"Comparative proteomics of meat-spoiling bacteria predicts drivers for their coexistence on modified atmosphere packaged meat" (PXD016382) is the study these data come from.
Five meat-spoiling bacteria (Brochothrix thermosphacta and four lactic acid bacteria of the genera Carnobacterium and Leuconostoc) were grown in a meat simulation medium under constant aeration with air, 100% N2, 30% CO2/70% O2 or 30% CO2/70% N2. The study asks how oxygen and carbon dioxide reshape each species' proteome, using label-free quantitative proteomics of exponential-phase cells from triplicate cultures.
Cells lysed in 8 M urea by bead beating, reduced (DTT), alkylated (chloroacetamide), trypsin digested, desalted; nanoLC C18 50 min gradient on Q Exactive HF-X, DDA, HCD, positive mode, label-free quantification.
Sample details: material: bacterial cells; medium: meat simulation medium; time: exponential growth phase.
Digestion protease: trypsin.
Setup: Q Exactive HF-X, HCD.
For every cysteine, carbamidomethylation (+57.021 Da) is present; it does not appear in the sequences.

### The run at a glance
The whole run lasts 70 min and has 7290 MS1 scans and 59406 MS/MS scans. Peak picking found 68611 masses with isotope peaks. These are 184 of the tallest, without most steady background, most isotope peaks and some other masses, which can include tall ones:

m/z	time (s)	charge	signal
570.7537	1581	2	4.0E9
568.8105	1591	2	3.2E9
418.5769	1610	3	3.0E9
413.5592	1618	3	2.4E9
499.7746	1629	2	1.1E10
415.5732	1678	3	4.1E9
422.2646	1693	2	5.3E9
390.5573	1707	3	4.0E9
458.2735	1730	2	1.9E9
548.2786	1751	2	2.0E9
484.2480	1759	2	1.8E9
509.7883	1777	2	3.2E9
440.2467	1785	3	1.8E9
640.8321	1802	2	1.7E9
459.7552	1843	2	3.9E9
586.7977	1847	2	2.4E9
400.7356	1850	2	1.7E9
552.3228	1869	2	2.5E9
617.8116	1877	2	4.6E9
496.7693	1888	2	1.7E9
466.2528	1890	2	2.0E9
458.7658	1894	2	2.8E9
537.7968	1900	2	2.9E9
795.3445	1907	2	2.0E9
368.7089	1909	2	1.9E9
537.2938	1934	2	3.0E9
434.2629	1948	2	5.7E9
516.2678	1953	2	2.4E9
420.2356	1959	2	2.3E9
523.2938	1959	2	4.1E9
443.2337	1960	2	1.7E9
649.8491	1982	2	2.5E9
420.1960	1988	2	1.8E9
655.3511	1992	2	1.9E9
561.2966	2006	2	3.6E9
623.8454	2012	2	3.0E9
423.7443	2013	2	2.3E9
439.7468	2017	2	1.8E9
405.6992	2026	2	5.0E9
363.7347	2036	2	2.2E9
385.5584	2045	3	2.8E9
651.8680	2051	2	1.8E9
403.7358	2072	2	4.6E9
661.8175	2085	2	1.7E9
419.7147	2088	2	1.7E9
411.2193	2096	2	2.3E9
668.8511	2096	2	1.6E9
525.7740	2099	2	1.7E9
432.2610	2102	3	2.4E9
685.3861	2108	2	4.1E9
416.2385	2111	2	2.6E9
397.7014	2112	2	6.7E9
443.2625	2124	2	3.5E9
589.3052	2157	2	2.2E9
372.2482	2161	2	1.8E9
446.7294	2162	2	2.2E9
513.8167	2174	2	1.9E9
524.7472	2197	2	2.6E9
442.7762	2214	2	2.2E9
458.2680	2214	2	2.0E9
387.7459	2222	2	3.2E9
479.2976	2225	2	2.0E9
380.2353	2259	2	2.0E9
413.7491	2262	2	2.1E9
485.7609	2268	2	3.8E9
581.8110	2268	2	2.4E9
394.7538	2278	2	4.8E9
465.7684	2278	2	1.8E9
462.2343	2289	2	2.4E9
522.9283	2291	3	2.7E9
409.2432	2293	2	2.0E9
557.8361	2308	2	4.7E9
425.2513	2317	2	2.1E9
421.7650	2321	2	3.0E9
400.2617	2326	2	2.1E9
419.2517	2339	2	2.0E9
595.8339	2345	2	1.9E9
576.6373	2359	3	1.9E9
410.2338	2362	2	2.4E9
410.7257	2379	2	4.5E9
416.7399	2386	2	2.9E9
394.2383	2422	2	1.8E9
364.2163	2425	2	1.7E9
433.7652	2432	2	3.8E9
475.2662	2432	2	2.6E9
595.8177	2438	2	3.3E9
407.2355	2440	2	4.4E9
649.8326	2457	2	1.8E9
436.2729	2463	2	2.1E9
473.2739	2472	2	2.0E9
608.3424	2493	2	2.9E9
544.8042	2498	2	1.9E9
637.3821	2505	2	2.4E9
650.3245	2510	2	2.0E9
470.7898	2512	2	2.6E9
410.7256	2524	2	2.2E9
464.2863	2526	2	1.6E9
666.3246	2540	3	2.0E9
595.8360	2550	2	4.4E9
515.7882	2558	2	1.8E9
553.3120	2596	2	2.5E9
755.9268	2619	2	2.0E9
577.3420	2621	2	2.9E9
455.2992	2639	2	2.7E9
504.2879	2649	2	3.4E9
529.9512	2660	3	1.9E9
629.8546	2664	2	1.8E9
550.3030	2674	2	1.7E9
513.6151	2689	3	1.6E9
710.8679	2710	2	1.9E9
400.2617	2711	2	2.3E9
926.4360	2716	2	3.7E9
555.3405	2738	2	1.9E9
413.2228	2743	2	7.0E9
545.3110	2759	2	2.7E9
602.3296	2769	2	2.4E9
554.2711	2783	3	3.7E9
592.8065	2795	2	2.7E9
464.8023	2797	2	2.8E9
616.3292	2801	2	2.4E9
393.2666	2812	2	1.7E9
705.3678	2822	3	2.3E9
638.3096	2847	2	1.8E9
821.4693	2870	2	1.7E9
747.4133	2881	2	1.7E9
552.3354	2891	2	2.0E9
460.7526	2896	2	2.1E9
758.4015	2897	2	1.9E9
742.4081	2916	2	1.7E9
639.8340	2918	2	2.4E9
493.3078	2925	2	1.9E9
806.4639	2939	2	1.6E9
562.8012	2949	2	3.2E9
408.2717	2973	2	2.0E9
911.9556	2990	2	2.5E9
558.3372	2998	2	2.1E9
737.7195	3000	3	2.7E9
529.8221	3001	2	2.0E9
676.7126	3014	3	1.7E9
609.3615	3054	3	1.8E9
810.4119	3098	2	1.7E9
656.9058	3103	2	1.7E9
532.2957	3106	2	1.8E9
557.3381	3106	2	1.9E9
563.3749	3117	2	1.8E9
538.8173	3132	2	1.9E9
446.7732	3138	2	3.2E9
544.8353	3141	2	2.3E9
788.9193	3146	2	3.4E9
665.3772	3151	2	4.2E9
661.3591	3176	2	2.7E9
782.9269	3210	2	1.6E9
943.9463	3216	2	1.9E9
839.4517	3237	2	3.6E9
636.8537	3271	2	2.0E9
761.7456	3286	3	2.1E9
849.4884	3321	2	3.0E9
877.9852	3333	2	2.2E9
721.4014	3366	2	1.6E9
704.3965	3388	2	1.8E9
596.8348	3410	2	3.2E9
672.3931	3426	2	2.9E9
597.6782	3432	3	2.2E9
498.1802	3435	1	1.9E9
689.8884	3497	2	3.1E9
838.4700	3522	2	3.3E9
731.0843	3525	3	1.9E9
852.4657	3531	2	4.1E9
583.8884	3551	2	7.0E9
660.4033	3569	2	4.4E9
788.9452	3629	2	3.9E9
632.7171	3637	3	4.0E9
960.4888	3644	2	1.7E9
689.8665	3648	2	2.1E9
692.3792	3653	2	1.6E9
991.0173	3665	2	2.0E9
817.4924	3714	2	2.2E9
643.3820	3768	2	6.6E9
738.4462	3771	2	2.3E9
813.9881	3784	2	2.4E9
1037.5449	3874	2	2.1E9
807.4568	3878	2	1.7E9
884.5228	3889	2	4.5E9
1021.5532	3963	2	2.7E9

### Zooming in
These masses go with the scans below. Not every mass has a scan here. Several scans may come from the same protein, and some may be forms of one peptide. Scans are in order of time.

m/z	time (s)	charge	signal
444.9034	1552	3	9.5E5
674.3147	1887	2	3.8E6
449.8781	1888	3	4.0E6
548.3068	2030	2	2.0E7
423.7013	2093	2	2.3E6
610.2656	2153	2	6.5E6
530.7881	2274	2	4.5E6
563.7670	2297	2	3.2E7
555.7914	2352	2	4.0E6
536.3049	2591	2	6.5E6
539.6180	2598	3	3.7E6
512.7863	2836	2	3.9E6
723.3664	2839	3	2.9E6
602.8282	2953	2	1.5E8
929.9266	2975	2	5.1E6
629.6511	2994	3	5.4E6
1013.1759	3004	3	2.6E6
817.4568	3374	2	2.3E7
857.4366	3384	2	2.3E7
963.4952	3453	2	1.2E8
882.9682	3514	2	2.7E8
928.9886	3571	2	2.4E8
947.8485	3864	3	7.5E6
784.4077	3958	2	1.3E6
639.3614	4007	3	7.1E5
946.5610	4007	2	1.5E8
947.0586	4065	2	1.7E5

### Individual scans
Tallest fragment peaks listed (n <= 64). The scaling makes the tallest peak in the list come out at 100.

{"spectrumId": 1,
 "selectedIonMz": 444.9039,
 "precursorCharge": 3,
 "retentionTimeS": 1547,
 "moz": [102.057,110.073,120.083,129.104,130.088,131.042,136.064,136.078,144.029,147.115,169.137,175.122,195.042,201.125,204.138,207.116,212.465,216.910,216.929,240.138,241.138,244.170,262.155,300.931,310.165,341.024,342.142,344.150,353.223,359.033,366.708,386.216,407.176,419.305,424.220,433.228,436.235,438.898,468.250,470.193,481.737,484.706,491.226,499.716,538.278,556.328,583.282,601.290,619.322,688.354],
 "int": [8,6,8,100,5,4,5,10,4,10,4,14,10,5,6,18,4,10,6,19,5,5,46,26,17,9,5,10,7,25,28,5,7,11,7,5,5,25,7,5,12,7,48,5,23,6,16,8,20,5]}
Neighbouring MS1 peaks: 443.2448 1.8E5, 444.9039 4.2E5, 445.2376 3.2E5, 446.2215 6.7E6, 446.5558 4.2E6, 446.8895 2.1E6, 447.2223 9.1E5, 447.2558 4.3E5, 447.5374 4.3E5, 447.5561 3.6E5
Likeliest peptide: EKLDDIKNDSR - 99%
From: Uncharacterized protein (BTBSAS_10152, A0A2X0QBR7)
Fragment ions:
102.06	a1
175.12	y1
240.14	b2-H2O
262.16	y2
310.17	y5²⁺
344.15	int LDD
353.22	b3-H2O
366.71	y6²⁺
424.22	y7²⁺
438.90	precursor-H2O³⁺
468.25	b4-H2O
481.74	y8²⁺
491.23	y4
538.28	y9²⁺
583.28	b5-H2O
601.29	b5
619.32	y5

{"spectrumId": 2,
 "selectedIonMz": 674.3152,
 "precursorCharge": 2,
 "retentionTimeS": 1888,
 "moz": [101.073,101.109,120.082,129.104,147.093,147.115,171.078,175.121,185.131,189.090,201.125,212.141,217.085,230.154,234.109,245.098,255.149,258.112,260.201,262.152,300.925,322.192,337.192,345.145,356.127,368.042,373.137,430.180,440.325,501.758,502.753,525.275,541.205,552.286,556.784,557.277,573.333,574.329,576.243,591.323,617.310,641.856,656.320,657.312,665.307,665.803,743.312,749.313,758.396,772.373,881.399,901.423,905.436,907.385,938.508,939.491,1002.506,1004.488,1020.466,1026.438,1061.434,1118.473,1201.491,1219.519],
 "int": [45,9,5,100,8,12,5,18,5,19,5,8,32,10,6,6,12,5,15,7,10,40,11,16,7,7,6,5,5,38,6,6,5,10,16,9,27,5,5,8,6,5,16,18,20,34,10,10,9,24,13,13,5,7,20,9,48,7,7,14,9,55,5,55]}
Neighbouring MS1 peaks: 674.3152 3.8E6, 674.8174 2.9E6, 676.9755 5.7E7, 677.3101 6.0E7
Likeliest peptide: KTGCEGYTEFR - 99%
From: MurR/RpiR family transcriptional regulator (BTBSAS_20054, A0A1D2K6E9)
Fragment ions:
101.11	a1
120.08	immonium F
175.12	y1
212.14	b2-H2O
230.15	b2
322.19	y2
430.18	b4-NH3
552.29	y4
665.31	precursor-H2O²⁺
665.80	precursor-NH3²⁺
772.37	y6
901.42	y7
1026.44	b9
1118.47	y9
1219.52	y10

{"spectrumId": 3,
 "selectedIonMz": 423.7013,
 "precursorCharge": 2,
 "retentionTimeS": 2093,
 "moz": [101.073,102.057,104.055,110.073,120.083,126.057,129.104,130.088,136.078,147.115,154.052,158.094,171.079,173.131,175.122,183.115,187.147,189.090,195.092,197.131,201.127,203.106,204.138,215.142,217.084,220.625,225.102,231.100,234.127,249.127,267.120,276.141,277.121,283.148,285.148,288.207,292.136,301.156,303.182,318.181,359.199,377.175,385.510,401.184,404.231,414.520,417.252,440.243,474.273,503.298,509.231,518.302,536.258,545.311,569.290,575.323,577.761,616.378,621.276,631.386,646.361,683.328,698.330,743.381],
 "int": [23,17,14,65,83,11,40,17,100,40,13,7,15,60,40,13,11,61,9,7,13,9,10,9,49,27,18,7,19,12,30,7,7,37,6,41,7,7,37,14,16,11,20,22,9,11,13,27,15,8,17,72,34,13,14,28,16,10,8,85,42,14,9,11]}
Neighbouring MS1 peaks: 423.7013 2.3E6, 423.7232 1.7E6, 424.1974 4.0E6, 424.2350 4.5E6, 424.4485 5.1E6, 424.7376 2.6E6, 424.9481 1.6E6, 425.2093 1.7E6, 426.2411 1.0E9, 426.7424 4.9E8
Likeliest peptide: YFSMNGK - 98%
From: MurR/RpiR family transcriptional regulator (BTBSAS_20054, A0A1D2K6E9)
Fragment ions:
104.06	immonium M
120.08	immonium F
129.10	y1-H2O
130.09	y1-NH3
136.08	immonium Y
147.12	y1
204.14	y2
283.15	a2
301.16	y3-NH3
318.18	y3
536.26	y5
683.33	y6

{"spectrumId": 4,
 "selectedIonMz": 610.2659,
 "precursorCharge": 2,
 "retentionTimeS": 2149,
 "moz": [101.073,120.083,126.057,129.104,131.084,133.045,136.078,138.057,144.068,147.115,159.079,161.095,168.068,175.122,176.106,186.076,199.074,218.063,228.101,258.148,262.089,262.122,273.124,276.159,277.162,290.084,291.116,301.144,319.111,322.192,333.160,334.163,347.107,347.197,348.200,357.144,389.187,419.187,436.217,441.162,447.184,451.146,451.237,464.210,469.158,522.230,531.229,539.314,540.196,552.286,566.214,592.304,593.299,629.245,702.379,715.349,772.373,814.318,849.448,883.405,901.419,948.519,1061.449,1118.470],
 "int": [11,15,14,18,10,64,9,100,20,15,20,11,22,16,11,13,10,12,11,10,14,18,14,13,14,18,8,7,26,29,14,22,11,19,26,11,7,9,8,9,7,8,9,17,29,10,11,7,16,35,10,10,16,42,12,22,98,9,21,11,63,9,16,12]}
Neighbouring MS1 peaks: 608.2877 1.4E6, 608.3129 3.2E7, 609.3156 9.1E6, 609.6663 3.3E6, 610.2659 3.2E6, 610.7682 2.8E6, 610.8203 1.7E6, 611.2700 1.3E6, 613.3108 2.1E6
Relative to scan 2, this peptide measures about 128.10 Da lighter. Shared peaks include that scan's y1, y2, y4, y6, y7 and y9.
Likeliest peptide: TGCEGYTEFR - 99%
From: MurR/RpiR family transcriptional regulator (BTBSAS_20054, A0A1D2K6E9)
Fragment ions:
120.08	immonium F
131.08	a2
133.05	immonium C(cam)
136.08	immonium Y
159.08	b2
175.12	y1
291.12	a3
319.11	b3
322.19	y2
347.11	int GCE
451.24	y3
531.23	y8²⁺
552.29	y4
715.35	y5
772.37	y6
883.41	y7-H2O
901.42	y7
1061.45	y8
1118.47	y9
Probable co-eluting peptide: SGQVFYLHNR/2 at m/z 610.82, with b3 273.12, y4 539.31, y5 702.38, y6 849.45, y7 948.52

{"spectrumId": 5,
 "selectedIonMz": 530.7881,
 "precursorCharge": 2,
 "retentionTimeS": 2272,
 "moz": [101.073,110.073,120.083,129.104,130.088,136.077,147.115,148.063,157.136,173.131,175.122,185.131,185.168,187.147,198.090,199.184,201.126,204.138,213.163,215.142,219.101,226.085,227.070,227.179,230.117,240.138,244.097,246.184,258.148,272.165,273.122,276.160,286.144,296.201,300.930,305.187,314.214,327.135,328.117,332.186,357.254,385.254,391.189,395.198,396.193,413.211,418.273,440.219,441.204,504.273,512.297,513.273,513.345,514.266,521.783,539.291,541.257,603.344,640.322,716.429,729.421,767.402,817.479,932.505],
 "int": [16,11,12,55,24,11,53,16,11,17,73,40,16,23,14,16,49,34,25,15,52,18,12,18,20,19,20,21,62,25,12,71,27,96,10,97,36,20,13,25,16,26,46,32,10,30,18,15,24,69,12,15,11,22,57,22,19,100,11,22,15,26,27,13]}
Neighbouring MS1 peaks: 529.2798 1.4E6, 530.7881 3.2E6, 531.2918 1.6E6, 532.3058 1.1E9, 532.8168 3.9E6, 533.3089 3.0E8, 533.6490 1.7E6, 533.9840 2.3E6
Likeliest peptide: QDTIVLDEK - 99%
From: TIGR03943 family protein (ycgQ, A0A1D2K3B0)
Fragment ions:
101.07	a1
129.10	y1-H2O
130.09	y1-NH3
147.12	y1
226.09	b2-H2O
227.07	b2-NH3
244.10	b2
258.15	y2-H2O
276.16	y2
296.20	int TIV-H2O
314.21	int TIV
327.14	b3-H2O
328.12	b3-NH3
391.19	y3
440.22	b4-H2O
441.20	b4-NH3
504.27	y4
521.78	precursor-H2O²⁺
539.29	b5-H2O
603.34	y5
716.43	y6
767.40	b7-H2O
817.48	y7
932.51	y8

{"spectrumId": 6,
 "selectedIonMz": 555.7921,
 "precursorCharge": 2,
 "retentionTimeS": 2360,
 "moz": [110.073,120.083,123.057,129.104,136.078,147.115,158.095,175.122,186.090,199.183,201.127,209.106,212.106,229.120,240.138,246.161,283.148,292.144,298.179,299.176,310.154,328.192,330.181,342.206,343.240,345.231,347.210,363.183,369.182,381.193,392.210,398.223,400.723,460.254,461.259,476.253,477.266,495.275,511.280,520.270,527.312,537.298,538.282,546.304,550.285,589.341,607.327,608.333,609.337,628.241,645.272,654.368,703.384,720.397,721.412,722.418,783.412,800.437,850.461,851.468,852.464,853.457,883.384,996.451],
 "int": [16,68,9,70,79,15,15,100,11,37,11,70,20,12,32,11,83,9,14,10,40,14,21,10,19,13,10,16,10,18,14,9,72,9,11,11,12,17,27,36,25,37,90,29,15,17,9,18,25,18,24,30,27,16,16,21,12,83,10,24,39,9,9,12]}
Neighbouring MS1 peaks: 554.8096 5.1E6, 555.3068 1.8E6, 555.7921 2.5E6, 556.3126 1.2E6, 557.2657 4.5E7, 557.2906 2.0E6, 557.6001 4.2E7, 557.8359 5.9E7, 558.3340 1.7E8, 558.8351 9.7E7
Likeliest peptide: FYPNLNNTK - 99%
From: Spermidine/putrescine ABC transporter substrate-binding protein (CNY62_08515, A0A1D2LED4)
Fragment ions:
120.08	immonium F
129.10	y1-H2O
136.08	immonium Y
147.12	y1
283.15	a2
392.21	y7-NH3²⁺
400.72	y7²⁺
476.25	y4
589.34	y5
703.38	y6
783.41	y7-NH3
800.44	y7

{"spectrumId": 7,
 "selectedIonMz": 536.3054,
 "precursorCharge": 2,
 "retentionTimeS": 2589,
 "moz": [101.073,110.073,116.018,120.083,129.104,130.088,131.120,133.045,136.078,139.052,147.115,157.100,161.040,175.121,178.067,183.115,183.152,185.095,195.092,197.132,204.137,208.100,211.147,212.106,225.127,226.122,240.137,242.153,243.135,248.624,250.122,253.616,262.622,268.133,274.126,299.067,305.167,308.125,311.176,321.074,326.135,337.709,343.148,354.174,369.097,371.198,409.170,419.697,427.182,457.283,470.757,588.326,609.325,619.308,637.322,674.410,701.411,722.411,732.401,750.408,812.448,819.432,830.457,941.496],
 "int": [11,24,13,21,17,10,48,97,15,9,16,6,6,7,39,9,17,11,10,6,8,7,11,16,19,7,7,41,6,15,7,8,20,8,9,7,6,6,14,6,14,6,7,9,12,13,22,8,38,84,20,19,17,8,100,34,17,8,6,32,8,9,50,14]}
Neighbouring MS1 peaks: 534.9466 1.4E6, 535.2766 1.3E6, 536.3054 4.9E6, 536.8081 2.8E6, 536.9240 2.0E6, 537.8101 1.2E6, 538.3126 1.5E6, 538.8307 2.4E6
Likeliest peptide: LQELMPNVK - 99%
From: Spermidine/putrescine ABC transporter substrate-binding protein (CNY62_08515, A0A1D2LED4)
Fragment ions:
101.07	immonium Q
129.10	y1-H2O
130.09	y1-NH3
147.12	y1
225.13	b2-NH3
242.15	b2
311.18	int PNV
343.15	int MPN
354.17	b3-NH3
371.20	b3
457.28	y4
470.76	y8-H2O²⁺
588.33	y5
701.41	y6
812.45	y7-H2O
830.46	y7
941.50	y8-NH3

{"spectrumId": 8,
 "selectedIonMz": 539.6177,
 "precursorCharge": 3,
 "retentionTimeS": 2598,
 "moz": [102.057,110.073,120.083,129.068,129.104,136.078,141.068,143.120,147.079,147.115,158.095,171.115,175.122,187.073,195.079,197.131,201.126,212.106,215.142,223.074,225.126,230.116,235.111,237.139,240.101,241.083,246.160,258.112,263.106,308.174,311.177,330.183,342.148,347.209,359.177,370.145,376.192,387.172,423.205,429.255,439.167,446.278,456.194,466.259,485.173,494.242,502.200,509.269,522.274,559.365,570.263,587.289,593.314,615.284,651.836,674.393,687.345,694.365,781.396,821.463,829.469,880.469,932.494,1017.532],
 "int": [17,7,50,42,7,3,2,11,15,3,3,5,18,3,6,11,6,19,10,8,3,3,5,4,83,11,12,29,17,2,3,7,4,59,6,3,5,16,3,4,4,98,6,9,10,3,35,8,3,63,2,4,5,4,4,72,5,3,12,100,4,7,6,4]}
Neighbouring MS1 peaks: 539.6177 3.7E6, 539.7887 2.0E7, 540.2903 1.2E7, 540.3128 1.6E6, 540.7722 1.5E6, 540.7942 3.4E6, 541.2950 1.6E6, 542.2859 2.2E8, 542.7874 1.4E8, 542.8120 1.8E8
Likeliest peptide: ELADAVHVSTSTVMR as its M+1 isotope - 90%
From: MurR/RpiR family transcriptional regulator (BTBSAS_20054, A0A1D2K6E9)
Fragment ions:
102.06	a1
110.07	immonium H
158.10	y1-NH3
175.12	y1
215.14	a2
225.13	b2-H2O
509.27	y9²⁺
593.31	y5
651.84	y12²⁺
694.37	y6
781.40	y7
880.47	y8
1017.53	y9

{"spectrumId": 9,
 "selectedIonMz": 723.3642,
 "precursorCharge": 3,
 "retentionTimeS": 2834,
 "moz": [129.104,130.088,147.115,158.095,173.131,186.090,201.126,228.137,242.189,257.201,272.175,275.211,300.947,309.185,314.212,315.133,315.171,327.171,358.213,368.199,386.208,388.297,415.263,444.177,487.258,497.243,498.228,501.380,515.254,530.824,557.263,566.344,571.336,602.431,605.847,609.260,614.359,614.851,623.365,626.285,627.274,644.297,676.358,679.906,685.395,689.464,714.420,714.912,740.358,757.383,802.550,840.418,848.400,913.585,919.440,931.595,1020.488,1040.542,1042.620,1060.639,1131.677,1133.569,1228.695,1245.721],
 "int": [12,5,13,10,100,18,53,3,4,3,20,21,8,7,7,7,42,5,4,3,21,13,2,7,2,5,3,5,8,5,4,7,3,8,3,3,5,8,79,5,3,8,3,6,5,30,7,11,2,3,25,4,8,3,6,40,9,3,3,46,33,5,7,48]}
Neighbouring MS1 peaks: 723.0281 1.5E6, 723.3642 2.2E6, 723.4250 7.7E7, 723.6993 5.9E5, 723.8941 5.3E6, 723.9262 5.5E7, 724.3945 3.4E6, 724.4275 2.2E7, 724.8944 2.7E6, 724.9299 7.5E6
Likeliest peptide: no confident match

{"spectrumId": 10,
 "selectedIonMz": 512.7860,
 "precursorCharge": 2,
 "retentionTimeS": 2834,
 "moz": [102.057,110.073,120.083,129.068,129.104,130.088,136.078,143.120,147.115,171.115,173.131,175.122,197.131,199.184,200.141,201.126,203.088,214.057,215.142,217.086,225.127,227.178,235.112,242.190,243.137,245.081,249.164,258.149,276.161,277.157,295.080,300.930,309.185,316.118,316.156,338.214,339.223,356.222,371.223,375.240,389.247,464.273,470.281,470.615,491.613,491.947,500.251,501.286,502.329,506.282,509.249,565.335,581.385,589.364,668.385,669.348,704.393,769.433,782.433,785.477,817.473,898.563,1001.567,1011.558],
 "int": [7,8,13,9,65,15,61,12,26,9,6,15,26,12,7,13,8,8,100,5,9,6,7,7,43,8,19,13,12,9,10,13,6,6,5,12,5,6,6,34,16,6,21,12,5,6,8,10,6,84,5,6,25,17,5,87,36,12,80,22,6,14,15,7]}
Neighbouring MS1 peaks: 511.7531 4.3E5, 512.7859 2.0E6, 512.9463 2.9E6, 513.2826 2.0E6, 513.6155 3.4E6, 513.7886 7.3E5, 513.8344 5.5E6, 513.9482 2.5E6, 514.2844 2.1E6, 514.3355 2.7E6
Likeliest peptide: EILYMTVR - 99%
From: MurR/RpiR family transcriptional regulator (BTBSAS_20054, A0A1D2K6E9)
Fragment ions:
102.06	a1
136.08	immonium Y
173.13	int TV-CO
175.12	y1
199.18	int IL-CO
201.13	int TV
215.14	a2
225.13	b2-H2O
227.18	int IL
243.14	b2
249.16	int LY-CO
277.16	int LY
338.21	b3-H2O
356.22	b3
375.24	y3
506.28	y4
509.25	int LYMT
669.35	y5
782.43	y6
Probable co-eluting peptide: M[+15.9949]M[+15.9949]IKPSIDSLLEK/3 at m/z 512.95, with y1 147.12, y2 276.16, b2 295.08, y3 389.25, y4 502.33, y5 589.36, y6 704.39, y7 817.47, y9 1001.57

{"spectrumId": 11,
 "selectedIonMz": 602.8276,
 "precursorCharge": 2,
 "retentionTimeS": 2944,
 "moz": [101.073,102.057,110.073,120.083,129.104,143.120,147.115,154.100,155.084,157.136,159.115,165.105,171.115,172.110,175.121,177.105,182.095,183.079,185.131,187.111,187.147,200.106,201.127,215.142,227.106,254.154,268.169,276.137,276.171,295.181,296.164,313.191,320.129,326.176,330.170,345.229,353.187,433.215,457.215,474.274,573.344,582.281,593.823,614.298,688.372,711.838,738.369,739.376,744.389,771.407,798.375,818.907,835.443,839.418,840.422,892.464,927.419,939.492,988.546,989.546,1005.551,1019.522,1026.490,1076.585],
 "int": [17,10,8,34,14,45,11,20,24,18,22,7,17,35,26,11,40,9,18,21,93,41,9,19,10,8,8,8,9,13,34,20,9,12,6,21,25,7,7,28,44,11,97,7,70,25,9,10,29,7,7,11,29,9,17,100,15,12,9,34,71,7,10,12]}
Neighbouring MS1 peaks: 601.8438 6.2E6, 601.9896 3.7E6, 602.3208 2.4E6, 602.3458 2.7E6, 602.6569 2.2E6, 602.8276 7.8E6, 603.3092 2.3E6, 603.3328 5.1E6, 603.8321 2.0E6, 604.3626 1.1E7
Likeliest peptide: QALGFDVEAVR - 99%
From: inorganic diphosphatase (CNY62_07405, A0A1D2K153)
Fragment ions:
101.07	a1
102.06	immonium E
120.08	immonium F
143.12	int LG-CO
157.14	int AL-CO
171.12	int LG
172.11	a2
175.12	y1
182.10	b2-H2O
183.08	b2-NH3
185.13	int AL
200.11	b2
295.18	b3-H2O
296.16	b3-NH3
313.19	b3
320.13	int GFD
345.23	y3
353.19	b4-NH3
433.22	int LGFD
474.27	y4
573.34	y5
593.82	precursor-H2O²⁺
614.30	b6-H2O
688.37	y6
835.44	y7
892.46	y8
1005.55	y9
1076.59	y10

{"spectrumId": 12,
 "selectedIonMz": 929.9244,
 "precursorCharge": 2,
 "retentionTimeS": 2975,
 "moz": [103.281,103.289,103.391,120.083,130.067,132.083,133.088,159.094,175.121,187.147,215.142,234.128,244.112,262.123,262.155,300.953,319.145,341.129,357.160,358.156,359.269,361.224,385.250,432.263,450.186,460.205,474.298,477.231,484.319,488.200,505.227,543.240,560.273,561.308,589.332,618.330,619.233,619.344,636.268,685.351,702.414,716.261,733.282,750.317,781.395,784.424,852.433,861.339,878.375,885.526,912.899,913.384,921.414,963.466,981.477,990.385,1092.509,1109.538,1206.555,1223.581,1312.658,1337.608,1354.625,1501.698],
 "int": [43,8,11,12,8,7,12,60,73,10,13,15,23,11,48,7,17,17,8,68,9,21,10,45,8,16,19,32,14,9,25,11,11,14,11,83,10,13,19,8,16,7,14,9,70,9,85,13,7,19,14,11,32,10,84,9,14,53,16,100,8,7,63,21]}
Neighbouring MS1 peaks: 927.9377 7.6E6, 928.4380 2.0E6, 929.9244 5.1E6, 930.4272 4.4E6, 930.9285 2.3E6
Likeliest peptide: WGNFMNQEAYGEAVSR - 99%
From: Phosphatidylglycerol--prolipoprotein diacylglyceryl transferase (lgt, A0A2X0QNQ8)
Fragment ions:
120.08	immonium F
159.09	immonium W
175.12	y1
234.13	int NF-CO
244.11	b2
262.12	int NF
262.16	y2
319.15	int GNF
341.13	b3-NH3
358.16	b3
361.22	y3
432.26	y4
450.19	int GNFM
477.23	a4
488.20	b4-NH3
505.23	b4
561.31	y5
618.33	y6
636.27	b5
733.28	b6-NH3
750.32	b6
781.40	y7
852.43	y8
861.34	b7-NH3
878.38	b7
921.41	precursor-NH3²⁺
963.47	y9-H2O
981.48	y9
990.39	b8-NH3
1092.51	y10-NH3
1109.54	y10
1206.56	y11-NH3
1223.58	y11
1337.61	y12-NH3
1354.63	y12
1501.70	y13

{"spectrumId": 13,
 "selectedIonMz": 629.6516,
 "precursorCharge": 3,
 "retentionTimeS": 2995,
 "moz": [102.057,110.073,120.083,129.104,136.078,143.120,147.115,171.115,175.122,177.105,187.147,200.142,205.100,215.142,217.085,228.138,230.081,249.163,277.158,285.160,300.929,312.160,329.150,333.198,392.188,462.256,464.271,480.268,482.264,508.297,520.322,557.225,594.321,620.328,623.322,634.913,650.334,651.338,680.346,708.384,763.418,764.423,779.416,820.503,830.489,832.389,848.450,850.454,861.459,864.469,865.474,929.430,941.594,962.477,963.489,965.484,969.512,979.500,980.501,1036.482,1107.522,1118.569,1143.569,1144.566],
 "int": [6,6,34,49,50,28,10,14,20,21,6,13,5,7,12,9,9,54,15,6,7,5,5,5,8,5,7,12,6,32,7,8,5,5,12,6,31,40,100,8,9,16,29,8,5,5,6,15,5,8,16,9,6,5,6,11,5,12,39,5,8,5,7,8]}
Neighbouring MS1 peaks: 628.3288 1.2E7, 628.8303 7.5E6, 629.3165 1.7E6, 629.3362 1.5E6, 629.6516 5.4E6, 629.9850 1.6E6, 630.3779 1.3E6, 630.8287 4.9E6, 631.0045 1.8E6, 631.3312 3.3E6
Likeliest peptide: GFKFPTNEDAVGDSFVR as its M+1 isotope - 99%
From: TIGR03943 family protein (ycgQ, A0A1D2K3B0)
Fragment ions:
102.06	immonium E
120.08	immonium F
175.12	y1
177.11	a2
205.10	b2
228.14	int AVG
333.20	b3
462.26	b4-H2O
480.27	b4
508.30	y4
557.23	int PTNED
623.32	y5
680.35	y6
779.42	y7
850.45	y8
965.48	y9
1036.48	b9
1107.52	b10

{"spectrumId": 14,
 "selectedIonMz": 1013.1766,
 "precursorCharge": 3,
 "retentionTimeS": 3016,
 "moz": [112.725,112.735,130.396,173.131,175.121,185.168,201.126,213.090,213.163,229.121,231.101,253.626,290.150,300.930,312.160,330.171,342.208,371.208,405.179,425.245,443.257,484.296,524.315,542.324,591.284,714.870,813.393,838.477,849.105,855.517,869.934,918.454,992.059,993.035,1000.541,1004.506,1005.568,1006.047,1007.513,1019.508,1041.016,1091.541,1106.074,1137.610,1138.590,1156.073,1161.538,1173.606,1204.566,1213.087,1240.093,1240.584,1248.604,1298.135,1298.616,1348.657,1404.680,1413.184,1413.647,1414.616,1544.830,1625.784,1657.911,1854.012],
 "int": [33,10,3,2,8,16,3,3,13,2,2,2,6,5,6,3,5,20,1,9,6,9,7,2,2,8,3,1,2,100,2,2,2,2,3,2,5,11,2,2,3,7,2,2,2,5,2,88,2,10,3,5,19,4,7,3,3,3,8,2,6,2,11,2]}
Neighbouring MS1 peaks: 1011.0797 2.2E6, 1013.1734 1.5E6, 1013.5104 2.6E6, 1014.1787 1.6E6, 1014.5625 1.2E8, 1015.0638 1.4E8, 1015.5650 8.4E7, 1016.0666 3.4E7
Likeliest peptide: LVETVANETNEVILVDHNEAQQSVDDR - 99%
From: inorganic diphosphatase (CNY62_07405, A0A1D2K153)
Fragment ions:
175.12	y1
185.17	a2
213.16	b2
290.15	y2
312.16	int VET-H2O
330.17	int VET
342.21	b3
405.18	y3
425.25	b4-H2O
443.26	b4
524.32	b5-H2O
542.32	b5
591.28	y5
813.39	y14²⁺
869.93	y15²⁺
1041.02	y18²⁺
1091.54	y19²⁺
1156.07	y20²⁺
1161.54	y10
1204.57	y21-NH3²⁺
1213.09	y21²⁺
1240.09	y22-NH3²⁺
1240.58	y22-NH3²⁺ isotope
1248.60	y22²⁺
1298.14	y23²⁺
1348.66	y24²⁺
1404.68	y25-NH3²⁺
1413.18	y25²⁺
1625.78	y14

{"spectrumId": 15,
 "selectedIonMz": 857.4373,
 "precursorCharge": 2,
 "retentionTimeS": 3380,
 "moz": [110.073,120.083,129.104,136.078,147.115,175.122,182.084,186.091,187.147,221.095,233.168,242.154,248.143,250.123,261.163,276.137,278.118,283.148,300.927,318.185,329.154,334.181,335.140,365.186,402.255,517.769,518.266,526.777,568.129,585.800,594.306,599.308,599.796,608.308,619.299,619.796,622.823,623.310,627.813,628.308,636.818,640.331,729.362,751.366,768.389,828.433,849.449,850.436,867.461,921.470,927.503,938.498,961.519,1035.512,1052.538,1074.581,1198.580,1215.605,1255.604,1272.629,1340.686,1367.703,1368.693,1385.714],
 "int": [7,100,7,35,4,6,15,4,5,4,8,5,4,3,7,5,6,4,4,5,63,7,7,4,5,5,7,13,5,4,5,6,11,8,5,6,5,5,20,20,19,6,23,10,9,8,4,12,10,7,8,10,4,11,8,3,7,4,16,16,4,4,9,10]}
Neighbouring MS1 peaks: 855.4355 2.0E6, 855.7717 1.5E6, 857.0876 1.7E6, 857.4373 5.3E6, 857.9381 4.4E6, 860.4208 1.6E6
Likeliest peptide: QFLNHQVANYGLFY - 99%
From: DNA protection during starvation protein (dps, A0A2X0QGW3)
Fragment ions:
110.07	immonium H
120.08	immonium F
136.08	immonium Y
182.08	y1
186.09	int AN
221.10	int YG
233.17	int FL-CO
248.14	a2
250.12	int NY-CO
261.16	int FL
276.14	b2
278.12	int NY
318.19	int GLF
329.15	y2
334.18	int YGL
335.14	int NYG
517.77	b9-H2O²⁺
518.27	b9-NH3²⁺
526.78	b9²⁺
599.31	b10-H2O²⁺
599.80	b10-NH3²⁺
608.31	b10²⁺
627.81	b11-H2O²⁺
628.31	b11-NH3²⁺
636.82	b11²⁺
640.33	b5
751.37	b6-NH3
768.39	b6
849.45	b7-H2O
850.44	b7-NH3
867.46	b7
921.47	b8-NH3
938.50	b8
1035.51	b9-NH3
1052.54	b9
1198.58	b10-NH3
1215.61	b10
1255.60	b11-NH3
1272.63	b11
1367.70	b12-H2O
1368.69	b12-NH3
1385.71	b12

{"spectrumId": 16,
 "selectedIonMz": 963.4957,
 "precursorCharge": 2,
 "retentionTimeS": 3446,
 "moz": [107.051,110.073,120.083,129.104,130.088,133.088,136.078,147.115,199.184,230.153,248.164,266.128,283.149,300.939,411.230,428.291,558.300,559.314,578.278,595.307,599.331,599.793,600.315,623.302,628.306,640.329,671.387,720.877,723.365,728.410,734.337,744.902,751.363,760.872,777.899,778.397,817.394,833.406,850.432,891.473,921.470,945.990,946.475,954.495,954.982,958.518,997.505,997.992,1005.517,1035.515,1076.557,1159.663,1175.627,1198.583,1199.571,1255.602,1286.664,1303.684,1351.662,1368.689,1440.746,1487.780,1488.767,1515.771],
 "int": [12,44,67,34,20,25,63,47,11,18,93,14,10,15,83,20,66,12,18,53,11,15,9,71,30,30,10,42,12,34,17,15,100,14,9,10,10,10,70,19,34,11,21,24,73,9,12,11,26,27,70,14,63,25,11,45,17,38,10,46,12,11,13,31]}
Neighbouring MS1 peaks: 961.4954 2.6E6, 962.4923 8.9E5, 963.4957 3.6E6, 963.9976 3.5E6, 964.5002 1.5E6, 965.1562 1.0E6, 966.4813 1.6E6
Likeliest peptide: [-17.0265]-QFLNHQVANYGLFYTK - 99%
From: DNA protection during starvation protein (dps, A0A2X0QGW3)
Fragment ions:
110.07	immonium H
120.08	immonium F
129.10	y1-H2O
130.09	y1-NH3
136.08	immonium Y
147.12	y1
230.15	y2-H2O
248.16	y2
266.13	int HQ
411.23	y3
558.30	y4
595.31	a5
599.79	b10²⁺
623.30	b5
628.31	b11²⁺
671.39	y5
720.88	y12²⁺
723.37	a6
728.41	y6
734.34	b6-NH3
751.36	b6
777.90	y13²⁺
778.40	y13²⁺ isotope
833.41	b7-NH3
850.43	b7
891.47	y7
921.47	b8
954.50	precursor-H2O²⁺
954.98	precursor-NH3²⁺
1005.52	y8
1035.52	b9
1076.56	y9
1175.63	y10
1198.58	b10
1255.60	b11
1286.66	y11-NH3
1303.68	y11
1351.66	b12-NH3
1368.69	b12
1440.75	y12
1515.77	b13

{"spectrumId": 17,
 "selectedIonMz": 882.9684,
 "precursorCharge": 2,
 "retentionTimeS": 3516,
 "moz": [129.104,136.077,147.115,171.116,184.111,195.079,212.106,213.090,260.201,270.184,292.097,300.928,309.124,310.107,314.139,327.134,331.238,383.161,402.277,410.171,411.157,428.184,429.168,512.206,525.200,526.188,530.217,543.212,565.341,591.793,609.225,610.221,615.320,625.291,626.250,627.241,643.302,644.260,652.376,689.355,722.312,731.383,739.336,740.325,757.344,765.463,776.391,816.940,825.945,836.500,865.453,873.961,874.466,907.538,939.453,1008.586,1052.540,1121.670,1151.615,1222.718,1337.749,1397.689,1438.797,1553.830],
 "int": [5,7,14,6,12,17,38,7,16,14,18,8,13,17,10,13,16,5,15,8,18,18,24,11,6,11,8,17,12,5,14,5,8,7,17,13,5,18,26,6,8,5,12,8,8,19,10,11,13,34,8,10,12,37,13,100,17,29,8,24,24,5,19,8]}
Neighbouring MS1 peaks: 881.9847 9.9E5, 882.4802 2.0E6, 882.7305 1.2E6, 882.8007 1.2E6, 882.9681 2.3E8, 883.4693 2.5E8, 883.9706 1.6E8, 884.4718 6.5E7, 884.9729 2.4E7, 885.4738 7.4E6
Likeliest peptide: NPDTDTITAALSYAALK - 99%
From: inorganic diphosphatase (CNY62_07405, A0A1D2K153)
Fragment ions:
129.10	y1-H2O
136.08	immonium Y
147.12	y1
184.11	a2
195.08	b2-NH3
212.11	b2
213.09	int PD
260.20	y2
309.12	b3-H2O
310.11	b3-NH3
314.14	int PDT
327.13	b3
331.24	y3
402.28	y4
410.17	b4-H2O
411.16	b4-NH3
428.18	b4
429.17	int PDTD
525.20	b5-H2O
526.19	b5-NH3
530.22	int PDTDT
543.21	b5
565.34	y5
626.25	b6-H2O
643.30	int PDTDTI
644.26	b6
652.38	y6
739.34	b7-H2O
740.33	b7-NH3
757.34	b7
765.46	y7
816.94	y16-H2O²⁺
825.95	y16²⁺
836.50	y8
873.96	precursor-H2O²⁺
874.47	precursor-H2O²⁺ isotope
907.54	y9
1008.59	y10
1121.67	y11
1222.72	y12
1337.75	y13
1438.80	y14
1553.83	y15
Probable co-eluting peptide: GLVVDMVIYSGEGADIK/2 at m/z 883.47, with b2 171.12, b3 270.18, y7 689.36, y8 776.39, y9 939.45, y10 1052.54, y11 1151.62, y13 1397.69

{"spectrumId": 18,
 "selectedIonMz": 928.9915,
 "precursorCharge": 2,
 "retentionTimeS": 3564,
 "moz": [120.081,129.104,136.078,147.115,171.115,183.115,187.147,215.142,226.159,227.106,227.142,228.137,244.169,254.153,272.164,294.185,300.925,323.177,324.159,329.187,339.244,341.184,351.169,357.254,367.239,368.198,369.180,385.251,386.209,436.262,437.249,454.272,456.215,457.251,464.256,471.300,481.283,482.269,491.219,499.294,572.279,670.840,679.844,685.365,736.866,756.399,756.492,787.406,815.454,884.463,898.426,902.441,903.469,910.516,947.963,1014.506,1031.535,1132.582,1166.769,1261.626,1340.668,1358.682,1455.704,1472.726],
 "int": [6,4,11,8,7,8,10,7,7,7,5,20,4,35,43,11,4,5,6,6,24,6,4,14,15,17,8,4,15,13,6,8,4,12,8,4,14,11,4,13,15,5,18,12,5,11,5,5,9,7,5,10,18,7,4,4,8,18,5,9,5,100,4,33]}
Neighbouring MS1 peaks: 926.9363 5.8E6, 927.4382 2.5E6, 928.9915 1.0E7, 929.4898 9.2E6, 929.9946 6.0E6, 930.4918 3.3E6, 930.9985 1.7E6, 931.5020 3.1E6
Likeliest peptide: LGTINPETQFALDYFK - 99%
From: inorganic diphosphatase (CNY62_07405, A0A1D2K153)
Fragment ions:
120.08	immonium F
129.10	y1-H2O
136.08	immonium Y
147.12	y1
171.12	b2
187.15	int TI-CO
215.14	int TI
227.11	int PE
228.14	int IN
244.17	a3
254.15	b3-H2O
272.16	b3
294.19	y2
329.19	int TIN
357.25	a4
367.24	b4-H2O
385.25	b4
386.21	int GTIN
456.22	int PETQ
457.25	y3
471.30	a5
481.28	b5-H2O
482.27	b5-NH3
499.29	b5
572.28	y4
670.84	y11-H2O²⁺
679.84	y11²⁺
685.37	y5
736.87	y12²⁺
756.40	y6
903.47	y7
1014.51	y8-NH3
1031.54	y8
1132.58	y9
1261.63	y10
1340.67	y11-H2O
1358.68	y11
1455.70	y12-NH3
1472.73	y12

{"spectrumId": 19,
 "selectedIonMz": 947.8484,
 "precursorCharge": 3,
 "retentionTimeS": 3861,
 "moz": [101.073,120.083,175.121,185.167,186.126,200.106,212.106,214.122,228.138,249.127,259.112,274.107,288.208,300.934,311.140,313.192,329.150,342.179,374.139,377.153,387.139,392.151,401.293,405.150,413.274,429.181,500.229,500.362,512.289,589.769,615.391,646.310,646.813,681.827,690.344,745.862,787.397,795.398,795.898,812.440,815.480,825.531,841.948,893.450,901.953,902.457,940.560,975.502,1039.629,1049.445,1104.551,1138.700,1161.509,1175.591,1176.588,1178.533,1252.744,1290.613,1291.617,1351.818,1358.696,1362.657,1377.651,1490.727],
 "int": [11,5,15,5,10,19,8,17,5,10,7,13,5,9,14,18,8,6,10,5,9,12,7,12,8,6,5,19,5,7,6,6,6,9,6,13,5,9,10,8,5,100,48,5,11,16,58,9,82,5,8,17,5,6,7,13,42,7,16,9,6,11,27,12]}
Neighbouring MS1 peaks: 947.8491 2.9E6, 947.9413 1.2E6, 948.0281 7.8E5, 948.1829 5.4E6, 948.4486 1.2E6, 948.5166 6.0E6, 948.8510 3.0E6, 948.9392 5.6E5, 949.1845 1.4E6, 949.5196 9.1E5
Likeliest peptide: EFDMGNQKVEIAQVNVVDPLDVLIR - 99%
From: inorganic diphosphatase (CNY62_07405, A0A1D2K153)
Fragment ions:
101.07	immonium Q
120.08	immonium F
175.12	y1
186.13	int VN-CO
200.11	int AQ
214.12	int VN
228.14	int QV
249.13	a2
259.11	b2-H2O
288.21	y2
313.19	int IAQ
342.18	int QVN
374.14	b3-H2O
392.15	b3
401.29	y3
500.36	y4
589.77	b10²⁺
615.39	y5
646.31	b11²⁺
646.81	b11²⁺ isotope
681.83	b12²⁺
745.86	b13²⁺
795.40	b14²⁺
795.90	b14²⁺ isotope
825.53	y7
901.95	b16²⁺
902.46	b16²⁺ isotope
940.56	y8
1039.63	y9
1138.70	y10
1161.51	b10-NH3
1178.53	b10
1252.74	y11
1291.62	b11
1351.82	y12
1362.66	b12
1490.73	b13
Probable co-eluting peptide: ESGMISDAEYFTEFLR/2 at m/z 947.94, with b3 274.11, b4 405.15, y6 812.44, y7 975.50, y8 1104.55, y9 1175.59, y10 1290.61, y11 1377.65

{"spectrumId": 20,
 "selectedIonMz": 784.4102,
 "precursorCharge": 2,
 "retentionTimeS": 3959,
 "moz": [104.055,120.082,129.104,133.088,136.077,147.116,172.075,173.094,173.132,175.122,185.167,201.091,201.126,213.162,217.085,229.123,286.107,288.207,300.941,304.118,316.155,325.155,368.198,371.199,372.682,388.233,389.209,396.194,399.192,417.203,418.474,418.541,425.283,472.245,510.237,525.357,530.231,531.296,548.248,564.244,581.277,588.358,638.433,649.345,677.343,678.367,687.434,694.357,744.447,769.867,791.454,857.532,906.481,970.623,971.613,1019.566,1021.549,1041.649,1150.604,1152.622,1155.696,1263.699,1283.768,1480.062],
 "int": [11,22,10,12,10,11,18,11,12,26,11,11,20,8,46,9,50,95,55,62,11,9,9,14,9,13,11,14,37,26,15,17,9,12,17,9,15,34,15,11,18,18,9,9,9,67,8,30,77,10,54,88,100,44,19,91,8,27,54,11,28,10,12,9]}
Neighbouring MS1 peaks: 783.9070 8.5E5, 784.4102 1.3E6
Likeliest peptide: TDSLMLDIFGADLR as its M+1 isotope - 99%
From: Phosphatidylglycerol--prolipoprotein diacylglyceryl transferase (lgt, A0A2X0QNQ8)
Fragment ions:
104.06	immonium M
120.08	immonium F
173.13	int SL-CO
175.12	y1
201.13	int SL
217.09	b2
229.12	int LD
286.11	b3-H2O
288.21	y2
304.12	b3
316.16	int DSL
389.21	a4
399.19	b4-H2O
417.20	b4
530.23	b5-H2O
531.30	y5
548.25	b5
678.37	y6
791.45	y7
906.48	y8
1019.57	y9
1150.60	y10
1263.70	y11

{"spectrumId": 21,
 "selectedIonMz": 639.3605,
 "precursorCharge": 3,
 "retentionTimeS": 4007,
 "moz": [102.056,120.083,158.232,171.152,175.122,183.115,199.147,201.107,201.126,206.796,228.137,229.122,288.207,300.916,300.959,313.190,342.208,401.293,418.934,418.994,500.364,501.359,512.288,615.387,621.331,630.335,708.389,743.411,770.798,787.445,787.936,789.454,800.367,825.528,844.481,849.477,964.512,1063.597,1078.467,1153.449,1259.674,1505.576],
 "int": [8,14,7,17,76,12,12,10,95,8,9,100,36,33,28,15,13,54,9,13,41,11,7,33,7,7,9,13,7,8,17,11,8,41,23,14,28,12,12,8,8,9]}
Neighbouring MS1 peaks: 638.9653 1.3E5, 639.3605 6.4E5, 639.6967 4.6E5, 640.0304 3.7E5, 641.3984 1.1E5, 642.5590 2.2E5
Against scan 19, this peptide measures about 925.46 Da lighter. The peaks in common include scan 19's y1, y2, y3, y4, y5 and y7.
Likeliest peptide: VEIAQVNVVDPLDVLIR plus an aluminium ion in place of three protons (+23.958 Da), site not determined - 90%
From: inorganic diphosphatase (CNY62_07405, A0A1D2K153)
Fragment ions:
102.06	immonium E
171.15	int VV-CO
175.12	y1
199.15	int VV
201.13	a2
228.14	int QV
229.12	b2
288.21	y2
313.19	int IAQ
342.21	b3
401.29	y3
500.36	y4
615.39	y5
630.34	y11-NH3²⁺
743.41	y13-H2O²⁺
787.94	y14²⁺
825.53	y7
844.48	y15²⁺
964.51	y8
1063.60	y9
1259.67	y11-NH3

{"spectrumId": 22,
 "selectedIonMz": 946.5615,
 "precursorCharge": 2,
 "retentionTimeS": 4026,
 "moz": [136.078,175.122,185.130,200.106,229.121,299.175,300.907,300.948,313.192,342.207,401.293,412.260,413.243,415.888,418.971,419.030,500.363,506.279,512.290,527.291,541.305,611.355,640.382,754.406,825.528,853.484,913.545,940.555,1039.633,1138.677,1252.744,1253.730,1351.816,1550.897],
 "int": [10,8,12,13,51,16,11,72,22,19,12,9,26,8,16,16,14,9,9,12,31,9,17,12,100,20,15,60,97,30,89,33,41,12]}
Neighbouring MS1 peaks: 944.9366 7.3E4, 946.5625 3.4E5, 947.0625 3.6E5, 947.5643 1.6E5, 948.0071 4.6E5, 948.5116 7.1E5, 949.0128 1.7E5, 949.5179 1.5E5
Compared with scan 21, this peptide measures about 23.95 Da lighter. The peaks in common include scan 21's b2, b3, y1, y3, y4 and y7. Moved by the same mass: scan 21's y8 to 940.56, y9 to 1039.63.
Likeliest peptide: VEIAQVNVVDPLDVLIR - 99%
From: inorganic diphosphatase (CNY62_07405, A0A1D2K153)
Fragment ions:
175.12	y1
185.13	int IA
200.11	int AQ
229.12	b2
299.18	int AQV
313.19	int IAQ
342.21	b3
401.29	y3
412.26	int IAQV
413.24	b4
500.36	y4
541.31	b5
640.38	b6
754.41	b7
825.53	y7
853.48	b8
940.56	y8
1039.63	y9
1138.68	y10
1252.74	y11
1351.82	y12
1550.90	y14

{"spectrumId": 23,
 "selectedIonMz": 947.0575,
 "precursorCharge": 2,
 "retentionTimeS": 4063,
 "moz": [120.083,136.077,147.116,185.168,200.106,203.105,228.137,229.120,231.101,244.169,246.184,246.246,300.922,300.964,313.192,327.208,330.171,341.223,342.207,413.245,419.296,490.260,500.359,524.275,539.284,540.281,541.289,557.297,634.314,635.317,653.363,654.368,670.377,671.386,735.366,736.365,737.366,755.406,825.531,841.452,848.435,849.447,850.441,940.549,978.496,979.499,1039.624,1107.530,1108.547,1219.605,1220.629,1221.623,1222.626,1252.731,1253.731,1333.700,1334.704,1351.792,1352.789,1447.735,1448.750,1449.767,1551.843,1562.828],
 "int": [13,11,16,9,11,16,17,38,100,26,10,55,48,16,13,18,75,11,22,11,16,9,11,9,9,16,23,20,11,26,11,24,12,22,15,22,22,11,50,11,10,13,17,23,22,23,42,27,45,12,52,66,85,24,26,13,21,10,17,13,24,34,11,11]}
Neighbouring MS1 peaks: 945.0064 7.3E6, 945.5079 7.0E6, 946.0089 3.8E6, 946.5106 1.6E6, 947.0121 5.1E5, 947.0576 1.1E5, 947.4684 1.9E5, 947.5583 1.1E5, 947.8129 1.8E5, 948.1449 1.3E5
Relative to scan 22, the neutral mass is about 0.99 Da heavier. The peaks in common include that scan's b2, b3, b4, y4, y7, y8 and y9. Moved by the same mass: that scan's b7 to 755.41, y11 to 1253.73, y12 to 1352.79.
Likeliest peptide: VEIAQVN[+0.9840]VVDPLDVLIR - 85%; else VEIAQVNVVDPLDVLIR as its M+1 isotope - 5%
From: inorganic diphosphatase (CNY62_07405, A0A1D2K153)
Fragment ions (best match):
229.12	b2
342.21	b3
413.25	b4
500.36	y4
524.28	b5-NH3
541.29	b5
755.41	b7
825.53	y7
940.55	y8
1039.62	y9
1253.73	y11
1352.79	y12
1551.84	y14

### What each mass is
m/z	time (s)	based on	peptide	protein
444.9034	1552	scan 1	EKLDDIKNDSR	Uncharacterized protein (A0A2X0QBR7)
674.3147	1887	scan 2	KTGCEGYTEFR	MurR/RpiR family transcriptional regulator (A0A1D2K6E9)
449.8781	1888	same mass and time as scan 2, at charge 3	KTGCEGYTEFR	MurR/RpiR family transcriptional regulator (A0A1D2K6E9)
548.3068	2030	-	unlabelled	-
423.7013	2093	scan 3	YFSMNGK	MurR/RpiR family transcriptional regulator (A0A1D2K6E9)
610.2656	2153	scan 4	TGCEGYTEFR	MurR/RpiR family transcriptional regulator (A0A1D2K6E9)
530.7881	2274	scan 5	QDTIVLDEK	ycgQ
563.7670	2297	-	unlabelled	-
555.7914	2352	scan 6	FYPNLNNTK	Spermidine/putrescine ABC transporter substrate-binding protein (A0A1D2LED4)
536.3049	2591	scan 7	LQELMPNVK	Spermidine/putrescine ABC transporter substrate-binding protein (A0A1D2LED4)
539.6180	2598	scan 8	ELADAVHVSTSTVMR as its M+1 isotope	MurR/RpiR family transcriptional regulator (A0A1D2K6E9)
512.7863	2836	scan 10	EILYMTVR	MurR/RpiR family transcriptional regulator (A0A1D2K6E9)
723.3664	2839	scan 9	unlabelled	-
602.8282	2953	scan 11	QALGFDVEAVR	inorganic diphosphatase (A0A1D2K153)
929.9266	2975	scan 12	WGNFMNQEAYGEAVSR	lgt
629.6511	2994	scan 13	GFKFPTNEDAVGDSFVR as its M+1 isotope	ycgQ
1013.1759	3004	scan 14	LVETVANETNEVILVDHNEAQQSVDDR	inorganic diphosphatase (A0A1D2K153)
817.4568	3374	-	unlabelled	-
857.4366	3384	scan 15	QFLNHQVANYGLFY	dps
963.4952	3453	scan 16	[-17.0265]-QFLNHQVANYGLFYTK	dps
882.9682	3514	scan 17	NPDTDTITAALSYAALK	inorganic diphosphatase (A0A1D2K153)
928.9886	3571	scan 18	LGTINPETQFALDYFK	inorganic diphosphatase (A0A1D2K153)
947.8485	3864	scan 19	EFDMGNQKVEIAQVNVVDPLDVLIR	inorganic diphosphatase (A0A1D2K153)
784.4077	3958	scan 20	TDSLMLDIFGADLR as its M+1 isotope	lgt
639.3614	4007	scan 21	VEIAQVNVVDPLDVLIR + an aluminium ion in place of three protons (+23.958 Da) (site open)	inorganic diphosphatase (A0A1D2K153)
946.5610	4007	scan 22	VEIAQVNVVDPLDVLIR	inorganic diphosphatase (A0A1D2K153)
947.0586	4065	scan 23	VEIAQVN[+0.9840]VVDPLDVLIR	inorganic diphosphatase (A0A1D2K153)

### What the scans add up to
- Scans 2, 3, 4, 8 and 10: 5 peptides of MurR/RpiR family transcriptional regulator (BTBSAS_20054, A0A1D2K6E9). These scans cover residues 27-49, 53-63 and 133-139 of its 241 residues.
- Scans 5 and 13: 2 peptides of TIGR03943 family protein (ycgQ, A0A1D2K3B0). These scans cover residues 117-133 and 164-172 of its 289 residues.
- Scans 6 and 7: 2 peptides of Spermidine/putrescine ABC transporter substrate-binding protein (CNY62_08515, A0A1D2LED4). These scans cover residues 206-214 and 321-329 of its 357 residues.
- Scans 11, 14, 17, 18, 19, 21, 22 and 23: 6 peptides of inorganic diphosphatase (CNY62_07405, A0A1D2K153). These scans cover residues 11-54, 60-86 and 206-230 of its 308 residues.
- Scans 12 and 20: 2 peptides of Phosphatidylglycerol--prolipoprotein diacylglyceryl transferase (lgt, A0A2X0QNQ8). These scans cover residues 135-150 and 225-238 of its 273 residues.
- Scans 15 and 16: 2 peptides of DNA protection during starvation protein (dps, A0A2X0QGW3). These scans cover residues 11-26 of its 159 residues.